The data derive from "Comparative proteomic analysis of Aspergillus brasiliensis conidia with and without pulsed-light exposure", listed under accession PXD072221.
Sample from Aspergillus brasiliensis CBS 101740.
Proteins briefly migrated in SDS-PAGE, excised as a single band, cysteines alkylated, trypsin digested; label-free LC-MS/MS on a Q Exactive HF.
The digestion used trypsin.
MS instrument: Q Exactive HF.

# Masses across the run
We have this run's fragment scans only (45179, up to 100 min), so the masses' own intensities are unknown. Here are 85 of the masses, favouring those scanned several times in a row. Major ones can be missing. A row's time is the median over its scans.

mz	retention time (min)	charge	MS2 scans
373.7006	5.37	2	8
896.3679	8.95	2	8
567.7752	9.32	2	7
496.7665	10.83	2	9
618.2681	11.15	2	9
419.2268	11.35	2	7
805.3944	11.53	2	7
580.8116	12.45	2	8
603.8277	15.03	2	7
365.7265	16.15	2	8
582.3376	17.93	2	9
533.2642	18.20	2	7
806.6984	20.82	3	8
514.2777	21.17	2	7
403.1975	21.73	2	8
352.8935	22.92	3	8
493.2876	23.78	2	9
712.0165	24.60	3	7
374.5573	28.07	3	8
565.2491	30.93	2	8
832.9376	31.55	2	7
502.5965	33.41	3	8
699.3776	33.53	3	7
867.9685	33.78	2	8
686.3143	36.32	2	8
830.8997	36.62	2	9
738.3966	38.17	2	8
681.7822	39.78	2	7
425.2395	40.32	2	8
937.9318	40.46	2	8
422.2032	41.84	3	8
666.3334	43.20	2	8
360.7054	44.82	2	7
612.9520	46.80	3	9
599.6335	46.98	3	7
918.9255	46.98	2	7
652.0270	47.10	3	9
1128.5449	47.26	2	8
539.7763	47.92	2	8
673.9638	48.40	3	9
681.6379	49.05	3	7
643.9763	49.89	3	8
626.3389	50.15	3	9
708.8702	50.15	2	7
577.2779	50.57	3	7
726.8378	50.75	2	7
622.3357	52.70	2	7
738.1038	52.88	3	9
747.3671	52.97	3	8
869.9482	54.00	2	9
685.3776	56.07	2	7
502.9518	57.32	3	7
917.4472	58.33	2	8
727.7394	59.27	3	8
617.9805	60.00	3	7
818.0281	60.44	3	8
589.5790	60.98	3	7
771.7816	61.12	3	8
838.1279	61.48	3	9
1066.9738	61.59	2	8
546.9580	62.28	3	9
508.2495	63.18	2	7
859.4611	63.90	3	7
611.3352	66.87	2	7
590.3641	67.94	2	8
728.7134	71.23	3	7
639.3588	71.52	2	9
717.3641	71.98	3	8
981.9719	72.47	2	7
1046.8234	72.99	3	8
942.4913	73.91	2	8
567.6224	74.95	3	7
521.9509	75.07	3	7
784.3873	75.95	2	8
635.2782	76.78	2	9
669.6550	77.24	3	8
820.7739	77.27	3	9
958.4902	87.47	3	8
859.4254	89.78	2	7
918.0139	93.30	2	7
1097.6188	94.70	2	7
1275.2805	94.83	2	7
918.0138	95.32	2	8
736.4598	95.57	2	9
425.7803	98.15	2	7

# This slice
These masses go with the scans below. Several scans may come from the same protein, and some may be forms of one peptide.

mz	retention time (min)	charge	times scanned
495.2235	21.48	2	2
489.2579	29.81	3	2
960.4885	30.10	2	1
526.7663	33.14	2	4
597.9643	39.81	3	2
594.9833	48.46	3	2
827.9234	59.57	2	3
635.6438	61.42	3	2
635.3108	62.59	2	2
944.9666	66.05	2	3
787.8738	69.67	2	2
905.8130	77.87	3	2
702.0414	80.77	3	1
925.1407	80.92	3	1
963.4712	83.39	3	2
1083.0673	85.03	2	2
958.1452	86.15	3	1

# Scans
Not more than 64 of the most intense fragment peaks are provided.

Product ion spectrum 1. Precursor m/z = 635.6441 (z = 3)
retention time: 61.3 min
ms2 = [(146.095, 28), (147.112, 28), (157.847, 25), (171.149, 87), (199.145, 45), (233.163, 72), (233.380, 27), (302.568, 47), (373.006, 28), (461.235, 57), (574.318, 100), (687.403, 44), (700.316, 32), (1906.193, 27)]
Interpretation: VVEENELEM[+15.9949]EIIANEK 0.90
Assignments:
147.112  y1
171.149  a2
199.145  b2
461.235  y4
574.318  y5
687.403  y6
700.316  b6

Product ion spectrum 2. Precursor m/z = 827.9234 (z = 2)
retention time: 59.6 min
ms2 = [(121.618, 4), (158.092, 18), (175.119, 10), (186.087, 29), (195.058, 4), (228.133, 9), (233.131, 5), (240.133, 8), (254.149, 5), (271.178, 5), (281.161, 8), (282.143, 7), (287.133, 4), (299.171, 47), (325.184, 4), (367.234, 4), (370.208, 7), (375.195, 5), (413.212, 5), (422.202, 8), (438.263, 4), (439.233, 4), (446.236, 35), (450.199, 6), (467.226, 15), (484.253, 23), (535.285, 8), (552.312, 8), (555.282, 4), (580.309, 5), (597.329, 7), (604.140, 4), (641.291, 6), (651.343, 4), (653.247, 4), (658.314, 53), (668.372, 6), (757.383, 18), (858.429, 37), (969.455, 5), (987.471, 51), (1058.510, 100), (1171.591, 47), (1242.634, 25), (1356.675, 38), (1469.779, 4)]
Interpretation: NALNALAETVPDAAER 0.99
Assignments:
158.092  a2
175.119  y1
186.087  b2
228.133  internal LN
271.178  a3
281.161  b3-H2O
282.143  b3-NH3
287.133  y2-NH3
299.171  b3
370.208  internal ALNA
375.195  y3
413.212  b4
446.236  y4
467.226  b5-NH3
484.253  b5
580.309  b6-NH3
597.329  b6
641.291  y6-NH3
651.343  b7-NH3
658.314  y6
668.372  b7
757.383  y7
858.429  y8
969.455  y9-H2O
987.471  y9
1058.510  y10
1171.591  y11
1242.634  y12
1356.675  y13

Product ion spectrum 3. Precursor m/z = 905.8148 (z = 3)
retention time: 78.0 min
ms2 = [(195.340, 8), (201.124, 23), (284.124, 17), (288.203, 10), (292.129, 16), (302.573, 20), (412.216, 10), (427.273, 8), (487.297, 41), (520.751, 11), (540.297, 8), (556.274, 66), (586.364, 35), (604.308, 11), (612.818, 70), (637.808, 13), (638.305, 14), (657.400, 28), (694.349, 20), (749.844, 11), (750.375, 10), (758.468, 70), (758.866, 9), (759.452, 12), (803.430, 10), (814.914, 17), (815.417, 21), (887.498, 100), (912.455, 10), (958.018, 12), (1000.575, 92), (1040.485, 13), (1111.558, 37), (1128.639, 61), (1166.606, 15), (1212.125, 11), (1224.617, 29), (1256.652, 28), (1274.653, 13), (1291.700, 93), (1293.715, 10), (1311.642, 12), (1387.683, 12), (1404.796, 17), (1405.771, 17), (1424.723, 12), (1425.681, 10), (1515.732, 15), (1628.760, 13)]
Interpretation: SIPADKKGEADQAIYQLETAVGAAIR 0.90
Assignments:
201.124  b2
284.124  internal PAD
288.203  y2
292.129  internal YQ
412.216  internal PADK
487.297  y5
586.364  y6
657.400  y7
887.498  y9
1000.575  y10
1128.639  y11
1274.653  y12-NH3
1291.700  y12
1311.642  b13
1404.796  y13
1424.723  b14

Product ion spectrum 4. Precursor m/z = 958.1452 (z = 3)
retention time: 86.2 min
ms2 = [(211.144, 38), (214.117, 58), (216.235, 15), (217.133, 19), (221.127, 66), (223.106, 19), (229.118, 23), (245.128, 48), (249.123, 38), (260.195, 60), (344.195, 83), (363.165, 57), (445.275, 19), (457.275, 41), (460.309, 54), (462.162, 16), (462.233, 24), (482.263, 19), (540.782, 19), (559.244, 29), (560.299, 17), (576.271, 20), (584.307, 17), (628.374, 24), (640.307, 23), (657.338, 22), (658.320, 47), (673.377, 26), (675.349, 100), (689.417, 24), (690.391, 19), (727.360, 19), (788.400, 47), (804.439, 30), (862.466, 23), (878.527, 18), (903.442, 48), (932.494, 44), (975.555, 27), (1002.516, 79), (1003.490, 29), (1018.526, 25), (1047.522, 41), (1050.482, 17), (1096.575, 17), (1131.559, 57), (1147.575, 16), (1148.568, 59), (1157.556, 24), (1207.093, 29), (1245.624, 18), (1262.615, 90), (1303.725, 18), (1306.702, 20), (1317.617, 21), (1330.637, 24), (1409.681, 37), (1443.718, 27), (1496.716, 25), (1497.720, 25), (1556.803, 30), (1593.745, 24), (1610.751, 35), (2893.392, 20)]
Interpretation: TFNVNVPFVLMNSFNTDQDTQSIIK 0.99
Assignments:
214.117  internal NV
217.133  internal PF-CO
221.127  a2
245.128  internal PF
249.123  b2
260.195  y2
344.195  internal VPF
363.165  b3
457.275  internal PFVL
460.309  y4
462.233  b4
559.244  b5-NH3
576.271  b5
657.338  b6-H2O
658.320  b6-NH3
675.349  b6
689.417  y6
804.439  y7
932.494  y8
1018.526  b9
1047.522  y9
1131.559  y10-NH3
1148.568  y10
1245.624  b11-NH3
1262.615  y11
1409.681  y12
1496.716  y13
1497.720  y13 13C
1593.745  b14-NH3
1610.751  y14

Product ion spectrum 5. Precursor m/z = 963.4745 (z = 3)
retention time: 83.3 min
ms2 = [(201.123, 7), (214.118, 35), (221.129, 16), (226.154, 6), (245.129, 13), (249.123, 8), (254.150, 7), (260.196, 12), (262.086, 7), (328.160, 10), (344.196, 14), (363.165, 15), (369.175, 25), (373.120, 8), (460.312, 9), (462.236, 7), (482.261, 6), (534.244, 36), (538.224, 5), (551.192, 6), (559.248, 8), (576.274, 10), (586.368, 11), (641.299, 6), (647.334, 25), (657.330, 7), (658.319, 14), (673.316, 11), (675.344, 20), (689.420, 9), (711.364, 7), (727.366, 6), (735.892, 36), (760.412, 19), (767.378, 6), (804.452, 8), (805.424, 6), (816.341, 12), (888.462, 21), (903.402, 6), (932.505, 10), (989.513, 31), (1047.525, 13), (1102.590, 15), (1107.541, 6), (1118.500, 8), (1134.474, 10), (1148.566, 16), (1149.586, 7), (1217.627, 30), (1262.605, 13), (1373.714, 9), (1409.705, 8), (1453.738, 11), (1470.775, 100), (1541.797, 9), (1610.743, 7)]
Against scan 4, the neutral mass is about 15.99 Da heavier. The peaks in common include scan 4's y6, y7, y8, y9, y10, y11, y12 and y14.
Interpretation: TFNVNVPFVLM[+15.9949]NSFNTDQDTQSIIK 0.99
Assignments:
221.129  a2
249.123  b2
260.196  y2
328.160  internal NVN
344.196  internal VPF
363.165  b3
460.312  y4
462.236  b4
559.248  b5-NH3
576.274  b5
657.330  b6-H2O
658.319  b6-NH3
675.344  b6
689.420  y6
804.452  y7
932.505  y8
1047.525  y9
1107.541  y19++
1148.566  y10
1262.605  y11
1409.705  y12
1610.743  y14

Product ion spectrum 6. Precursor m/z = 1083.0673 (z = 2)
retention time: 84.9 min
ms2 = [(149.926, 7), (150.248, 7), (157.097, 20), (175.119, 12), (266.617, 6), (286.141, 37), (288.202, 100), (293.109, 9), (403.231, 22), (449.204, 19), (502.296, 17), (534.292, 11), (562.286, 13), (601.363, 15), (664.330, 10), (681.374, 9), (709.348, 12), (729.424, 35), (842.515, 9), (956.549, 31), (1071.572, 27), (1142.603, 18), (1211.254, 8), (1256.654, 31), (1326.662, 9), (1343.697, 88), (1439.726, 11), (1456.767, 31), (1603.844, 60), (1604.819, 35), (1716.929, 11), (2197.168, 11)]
Interpretation: GVEYIFLSNADNLGAVVDLR 0.99
Assignments:
157.097  b2
175.119  y1
286.141  b3
288.202  y2
403.231  y3
449.204  b4
502.296  y4
534.292  a5
562.286  b5
601.363  y5
709.348  b6
729.424  y7
842.515  y8
956.549  y9
1071.572  y10
1142.603  y11
1256.654  y12
1326.662  y13-NH3
1343.697  y13
1439.726  y14-NH3
1456.767  y14
1603.844  y15
1716.929  y16

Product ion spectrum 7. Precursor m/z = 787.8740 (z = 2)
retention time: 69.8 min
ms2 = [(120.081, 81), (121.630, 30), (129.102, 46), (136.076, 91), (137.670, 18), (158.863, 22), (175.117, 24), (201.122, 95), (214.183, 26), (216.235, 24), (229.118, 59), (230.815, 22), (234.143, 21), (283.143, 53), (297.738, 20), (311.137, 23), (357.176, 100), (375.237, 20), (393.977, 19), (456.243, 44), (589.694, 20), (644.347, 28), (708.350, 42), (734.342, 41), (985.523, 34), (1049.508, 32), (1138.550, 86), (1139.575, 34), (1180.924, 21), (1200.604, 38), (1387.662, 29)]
Interpretation: YFNTNNIWM[+15.9949]SLR 0.90
Assignments:
120.081  immonium F
136.076  immonium Y
175.117  y1
283.143  a2
311.137  b2
375.237  y3
644.347  y5-CH4SO
708.350  y5
1049.508  y8
1200.604  y10-CH4SO

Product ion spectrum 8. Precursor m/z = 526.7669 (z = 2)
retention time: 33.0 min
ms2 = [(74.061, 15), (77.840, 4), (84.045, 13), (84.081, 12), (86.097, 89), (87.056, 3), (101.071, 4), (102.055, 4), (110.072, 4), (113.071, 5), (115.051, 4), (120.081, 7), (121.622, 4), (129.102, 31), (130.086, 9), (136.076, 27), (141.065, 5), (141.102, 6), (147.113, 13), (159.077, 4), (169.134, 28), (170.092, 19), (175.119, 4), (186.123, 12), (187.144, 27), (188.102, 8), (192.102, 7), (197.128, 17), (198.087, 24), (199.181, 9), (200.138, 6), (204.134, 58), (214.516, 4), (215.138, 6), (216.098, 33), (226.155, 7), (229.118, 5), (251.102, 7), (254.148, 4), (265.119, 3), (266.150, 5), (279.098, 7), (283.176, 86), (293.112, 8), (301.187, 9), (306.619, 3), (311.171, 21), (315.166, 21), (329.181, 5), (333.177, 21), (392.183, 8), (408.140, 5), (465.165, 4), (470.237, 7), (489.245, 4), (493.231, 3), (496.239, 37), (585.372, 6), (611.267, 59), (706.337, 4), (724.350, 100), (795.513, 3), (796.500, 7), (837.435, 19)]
Interpretation: GGTIIDYEGK 0.99
Assignments:
74.061  immonium T
84.045  immonium E-H2O
84.081  immonium K-NH3
86.097  immonium L/I
87.056  a2
102.055  immonium E
115.051  b2
129.102  y1-H2O
130.086  y1-NH3
136.076  immonium Y
141.065  internal GT-H2O
147.113  y1
159.077  internal GT
186.123  y2-H2O
187.144  internal TI-CO
188.102  a3
197.128  internal TI-H2O
198.087  b3-H2O
204.134  y2
215.138  internal TI
216.098  b3
229.118  internal ID
251.102  internal DY-CO
265.119  internal YE-CO
279.098  internal DY
293.112  internal YE
301.187  a4
311.171  b4-H2O
315.166  y3-H2O
329.181  b4
333.177  y3
392.183  internal IDY
408.140  internal DYE
465.165  internal DYEG
496.239  y4
611.267  y5
706.337  y6-H2O
724.350  y6
837.435  y7

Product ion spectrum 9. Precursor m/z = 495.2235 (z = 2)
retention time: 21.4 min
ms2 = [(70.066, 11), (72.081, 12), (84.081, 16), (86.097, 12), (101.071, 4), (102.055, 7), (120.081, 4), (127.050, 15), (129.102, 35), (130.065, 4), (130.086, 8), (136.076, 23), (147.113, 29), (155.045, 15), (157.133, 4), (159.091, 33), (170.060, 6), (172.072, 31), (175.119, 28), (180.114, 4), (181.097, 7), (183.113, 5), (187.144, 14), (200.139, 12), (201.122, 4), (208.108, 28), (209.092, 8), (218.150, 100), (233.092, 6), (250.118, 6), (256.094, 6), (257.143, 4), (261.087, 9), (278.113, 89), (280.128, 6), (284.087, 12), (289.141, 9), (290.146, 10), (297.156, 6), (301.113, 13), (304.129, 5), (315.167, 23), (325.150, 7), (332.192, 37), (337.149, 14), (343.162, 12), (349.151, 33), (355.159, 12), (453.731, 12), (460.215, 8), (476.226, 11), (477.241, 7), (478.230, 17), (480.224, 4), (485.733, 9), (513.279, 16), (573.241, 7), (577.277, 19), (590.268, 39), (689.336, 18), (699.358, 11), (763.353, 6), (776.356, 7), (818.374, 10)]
Interpretation: GNEVNWDR 0.99
Assignments:
72.081  immonium V
102.055  immonium E
155.045  b2-NH3
159.091  immonium W
172.072  b2
175.119  y1
284.087  b3-NH3
290.146  y2
301.113  b3
325.150  internal NEV-H2O
343.162  internal NEV
476.226  y3
573.241  y4-NH3
590.268  y4
689.336  y5
818.374  y6

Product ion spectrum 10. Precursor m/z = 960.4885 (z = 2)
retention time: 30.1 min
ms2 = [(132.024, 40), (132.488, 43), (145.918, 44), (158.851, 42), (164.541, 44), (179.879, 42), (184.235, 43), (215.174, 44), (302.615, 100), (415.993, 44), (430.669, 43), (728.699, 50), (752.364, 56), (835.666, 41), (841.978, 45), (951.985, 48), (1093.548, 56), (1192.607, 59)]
Interpretation: KYQGHNVDIITFNQSR 0.60
Assignments:
752.364  y6
951.985  precursor-NH3++
1093.548  y9

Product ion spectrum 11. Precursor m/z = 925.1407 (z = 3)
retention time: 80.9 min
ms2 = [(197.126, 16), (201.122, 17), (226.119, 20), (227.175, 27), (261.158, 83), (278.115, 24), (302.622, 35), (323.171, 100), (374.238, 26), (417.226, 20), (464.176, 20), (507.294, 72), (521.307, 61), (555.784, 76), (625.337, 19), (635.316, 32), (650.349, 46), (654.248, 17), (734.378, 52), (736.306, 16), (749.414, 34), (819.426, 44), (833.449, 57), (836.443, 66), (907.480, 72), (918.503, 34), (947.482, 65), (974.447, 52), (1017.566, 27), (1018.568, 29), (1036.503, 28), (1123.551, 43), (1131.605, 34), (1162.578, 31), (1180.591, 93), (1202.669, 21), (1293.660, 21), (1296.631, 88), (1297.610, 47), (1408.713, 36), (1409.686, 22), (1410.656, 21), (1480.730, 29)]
Interpretation: IAPPQPSQVVNYADLGSEASVEFLNK 0.99
Assignments:
226.119  internal PQ
261.158  y2
323.171  internal PPQ
374.238  y3
464.176  internal NYAD
507.294  b5
521.307  y4
650.349  y5
749.414  y6
819.426  b8
836.443  y7
907.480  y8
918.503  b9
1017.566  b10
1018.568  b10 13C
1123.551  y10
1131.605  b11
1162.578  y11-H2O
1180.591  y11
1293.660  y12
1408.713  y13
1480.730  b14

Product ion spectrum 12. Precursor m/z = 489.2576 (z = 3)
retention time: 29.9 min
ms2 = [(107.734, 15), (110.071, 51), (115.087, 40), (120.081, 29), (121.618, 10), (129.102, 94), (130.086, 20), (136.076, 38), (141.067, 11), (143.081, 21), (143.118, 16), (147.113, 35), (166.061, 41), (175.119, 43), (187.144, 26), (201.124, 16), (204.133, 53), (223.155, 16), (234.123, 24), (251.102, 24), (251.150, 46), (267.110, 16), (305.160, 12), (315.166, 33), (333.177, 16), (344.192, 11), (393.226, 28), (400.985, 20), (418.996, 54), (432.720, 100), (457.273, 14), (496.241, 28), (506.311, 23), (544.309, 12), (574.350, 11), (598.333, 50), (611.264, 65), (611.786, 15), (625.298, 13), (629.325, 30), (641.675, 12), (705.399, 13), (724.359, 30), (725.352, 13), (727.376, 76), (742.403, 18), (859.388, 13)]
Against scan 8, the neutral mass is about 413.23 Da heavier. The peaks in common include scan 8's y1, y2, y3, y4, y5 and y6. Moved by the same mass: scan 8's b3 to 629.325 (b7 here), b4 to 742.403 (b8 here).
Interpretation: ADVKGGTIIDYEGK 0.99
Assignments:
129.102  y1-H2O
130.086  y1-NH3
136.076  immonium Y
147.113  y1
204.133  y2
315.166  b7++
333.177  y3
344.192  internal KGGT
496.241  y4
611.264  y5
629.325  b7
724.359  y6
742.403  b8

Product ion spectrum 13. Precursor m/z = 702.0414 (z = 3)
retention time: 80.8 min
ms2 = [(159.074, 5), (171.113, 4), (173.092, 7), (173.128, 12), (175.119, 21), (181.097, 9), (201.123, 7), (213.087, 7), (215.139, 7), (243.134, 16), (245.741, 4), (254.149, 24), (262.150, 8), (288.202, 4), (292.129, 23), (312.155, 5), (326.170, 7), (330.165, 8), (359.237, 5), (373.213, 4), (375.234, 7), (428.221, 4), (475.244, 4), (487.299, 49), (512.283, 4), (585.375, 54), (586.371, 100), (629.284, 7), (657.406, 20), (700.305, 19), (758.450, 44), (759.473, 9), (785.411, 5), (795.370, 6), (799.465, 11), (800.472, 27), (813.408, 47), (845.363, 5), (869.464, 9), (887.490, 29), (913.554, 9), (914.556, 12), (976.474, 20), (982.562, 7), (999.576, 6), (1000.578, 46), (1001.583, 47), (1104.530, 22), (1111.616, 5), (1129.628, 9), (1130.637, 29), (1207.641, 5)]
Compared with scan 3, the neutral mass is about 611.32 Da lighter. Shared peaks include scan 3's y2, y5, y6, y7, y9 and y10. Moved by the same mass: scan 3's b14 to 813.408 (b8 here).
Interpretation: KGEADQAIYQLETAVGAAIR 0.99
Assignments:
171.113  internal AV
173.092  internal TA
175.119  y1
215.139  internal LE-CO
243.134  internal LE
288.202  y2
292.129  internal YQ
359.237  y3
487.299  y5
586.371  y6
629.284  b6
657.406  y7
758.450  y8
785.411  a8
813.408  b8
887.490  y9
976.474  b9
982.562  y10-H2O
1000.578  y10
1001.583  y10 13C
1104.530  b10
1111.616  y11-NH3

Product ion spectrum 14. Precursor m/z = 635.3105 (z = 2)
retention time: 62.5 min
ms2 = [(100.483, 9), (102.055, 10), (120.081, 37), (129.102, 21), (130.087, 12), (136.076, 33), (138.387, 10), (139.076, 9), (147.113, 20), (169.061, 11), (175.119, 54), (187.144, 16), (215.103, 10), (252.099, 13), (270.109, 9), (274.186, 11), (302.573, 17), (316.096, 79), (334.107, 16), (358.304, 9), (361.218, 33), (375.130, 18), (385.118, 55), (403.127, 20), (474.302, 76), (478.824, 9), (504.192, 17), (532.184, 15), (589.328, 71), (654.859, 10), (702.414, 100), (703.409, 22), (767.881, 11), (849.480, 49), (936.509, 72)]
Interpretation: EGM[+15.9949]SFLDLSVR 0.99
Assignments:
102.055  a1
120.081  immonium F
169.061  b2-H2O
175.119  y1
270.109  b3-CH4SO
274.186  y2
316.096  b3-H2O
334.107  b3
361.218  y3
403.127  b4-H2O
474.302  y4
589.328  y5
702.414  y6
849.480  y7
936.509  y8

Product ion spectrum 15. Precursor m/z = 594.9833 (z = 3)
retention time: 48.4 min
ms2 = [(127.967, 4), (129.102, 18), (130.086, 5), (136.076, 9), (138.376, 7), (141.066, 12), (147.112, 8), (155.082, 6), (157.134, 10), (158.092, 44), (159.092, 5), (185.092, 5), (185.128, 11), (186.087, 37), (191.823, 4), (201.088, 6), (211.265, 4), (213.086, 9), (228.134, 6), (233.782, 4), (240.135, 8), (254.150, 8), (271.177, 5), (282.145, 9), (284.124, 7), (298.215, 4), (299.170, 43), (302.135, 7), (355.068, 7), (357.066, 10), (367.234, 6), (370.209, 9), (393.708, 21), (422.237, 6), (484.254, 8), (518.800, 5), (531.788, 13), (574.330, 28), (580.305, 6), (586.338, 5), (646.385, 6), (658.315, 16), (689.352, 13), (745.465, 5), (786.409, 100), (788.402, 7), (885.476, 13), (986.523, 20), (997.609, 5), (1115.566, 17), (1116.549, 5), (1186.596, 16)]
Against scan 2, the neutral mass is about 128.10 Da heavier. The peaks in common include that scan's b2, b3 and b5. Shifted by that mass: that scan's y4 to 574.330 (y5 here), y6 to 786.409 (y7 here), y7 to 885.476 (y8 here), y8 to 986.523 (y9 here), y9 to 1115.566 (y10 here).
Interpretation: NALNALAETVPDAAERK 0.99
Assignments:
129.102  y1-H2O
130.086  y1-NH3
147.112  y1
157.134  internal AL-CO
158.092  a2
185.092  internal PD-CO
185.128  internal AL
186.087  b2
201.088  internal AE
213.086  internal PD
228.134  internal LN
271.177  a3
282.145  b3-NH3
284.124  internal PDA
299.170  b3
302.135  internal AET
370.209  internal ALNA
393.708  y7++
484.254  b5
574.330  y5
580.305  b6-NH3
689.352  y6
786.409  y7
885.476  y8
986.523  y9
1115.566  y10
1186.596  y11

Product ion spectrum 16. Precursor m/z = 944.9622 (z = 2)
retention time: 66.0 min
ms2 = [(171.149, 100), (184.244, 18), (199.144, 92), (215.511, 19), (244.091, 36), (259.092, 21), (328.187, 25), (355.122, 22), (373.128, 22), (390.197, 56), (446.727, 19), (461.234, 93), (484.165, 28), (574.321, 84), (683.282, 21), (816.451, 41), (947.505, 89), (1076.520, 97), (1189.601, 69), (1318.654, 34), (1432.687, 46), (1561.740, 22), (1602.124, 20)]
Compared with scan 1, this peptide measures about 16.00 Da lighter. Recurring here: scan 1's b2, y4 and y5.
Interpretation: VVEENELEMEIIANEK 0.99
Assignments:
171.149  a2
199.144  b2
244.091  internal EN
259.092  internal EE
328.187  b3
390.197  y3
461.234  y4
574.321  y5
683.282  b6-NH3
816.451  y7
947.505  y8
1076.520  y9
1189.601  y10
1318.654  y11
1432.687  y12
1561.740  y13

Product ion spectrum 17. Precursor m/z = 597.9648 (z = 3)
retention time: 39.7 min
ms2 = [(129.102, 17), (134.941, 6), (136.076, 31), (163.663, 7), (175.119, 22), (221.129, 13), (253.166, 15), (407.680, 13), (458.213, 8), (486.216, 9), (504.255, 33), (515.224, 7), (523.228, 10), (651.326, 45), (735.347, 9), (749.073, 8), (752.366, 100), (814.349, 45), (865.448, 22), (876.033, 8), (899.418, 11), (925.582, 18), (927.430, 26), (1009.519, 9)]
Interpretation: YQGHNVDIITFNQSR 0.99
Assignments:
136.076  immonium Y
175.119  y1
407.680  b7++
458.213  a4
486.216  b4
504.255  y4
651.326  y5
735.347  y6-NH3
752.366  y6
814.349  b7
865.448  y7
927.430  b8

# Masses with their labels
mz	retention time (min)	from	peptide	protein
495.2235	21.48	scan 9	GNEVNWDR	UTP--glucose-1-phosphate uridylyltransferase (A0A1L9U4G0)
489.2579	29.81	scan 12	ADVKGGTIIDYEGK	UTP--glucose-1-phosphate uridylyltransferase (A0A1L9U4G0)
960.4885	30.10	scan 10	KYQGHNVDIITFNQSR (uncertain)	UTP--glucose-1-phosphate uridylyltransferase (A0A1L9U4G0), if the peptide is right
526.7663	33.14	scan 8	GGTIIDYEGK	UTP--glucose-1-phosphate uridylyltransferase (A0A1L9U4G0)
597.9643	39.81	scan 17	YQGHNVDIITFNQSR	UTP--glucose-1-phosphate uridylyltransferase (A0A1L9U4G0)
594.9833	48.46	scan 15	NALNALAETVPDAAERK	UTP--glucose-1-phosphate uridylyltransferase (A0A1L9U4G0)
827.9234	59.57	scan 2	NALNALAETVPDAAER	UTP--glucose-1-phosphate uridylyltransferase (A0A1L9U4G0)
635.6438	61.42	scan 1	VVEENELEM[+15.9949]EIIANEK	UTP--glucose-1-phosphate uridylyltransferase (A0A1L9U4G0)
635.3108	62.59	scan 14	EGM[+15.9949]SFLDLSVR	UTP--glucose-1-phosphate uridylyltransferase (A0A1L9U4G0)
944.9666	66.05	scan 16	VVEENELEMEIIANEK	UTP--glucose-1-phosphate uridylyltransferase (A0A1L9U4G0)
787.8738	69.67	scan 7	YFNTNNIWM[+15.9949]SLR	UTP--glucose-1-phosphate uridylyltransferase (A0A1L9U4G0)
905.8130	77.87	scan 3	SIPADKKGEADQAIYQLETAVGAAIR	UTP--glucose-1-phosphate uridylyltransferase (A0A1L9U4G0)
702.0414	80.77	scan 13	KGEADQAIYQLETAVGAAIR	UTP--glucose-1-phosphate uridylyltransferase (A0A1L9U4G0)
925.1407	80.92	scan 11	IAPPQPSQVVNYADLGSEASVEFLNK	UTP--glucose-1-phosphate uridylyltransferase (A0A1L9U4G0)
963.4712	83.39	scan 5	TFNVNVPFVLM[+15.9949]NSFNTDQDTQSIIK	UTP--glucose-1-phosphate uridylyltransferase (A0A1L9U4G0)
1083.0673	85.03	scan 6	GVEYIFLSNADNLGAVVDLR	UTP--glucose-1-phosphate uridylyltransferase (A0A1L9U4G0)
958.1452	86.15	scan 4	TFNVNVPFVLMNSFNTDQDTQSIIK	UTP--glucose-1-phosphate uridylyltransferase (A0A1L9U4G0)

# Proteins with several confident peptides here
- Scans 1, 2, 3, 4, 5, 6, 7, 8, 9, 11, 12, 13, 14, 15, 16 and 17: 14 peptides of UTP--glucose-1-phosphate uridylyltransferase (ASPBRDRAFT_59659, A0A1L9U4G0). These scans cover residues 50-66, 89-122, 149-159, 167-191, 193-207, 255-274, 296-309, 334-345 and 350-391 of its 521 residues. Scan 10 may belong here too.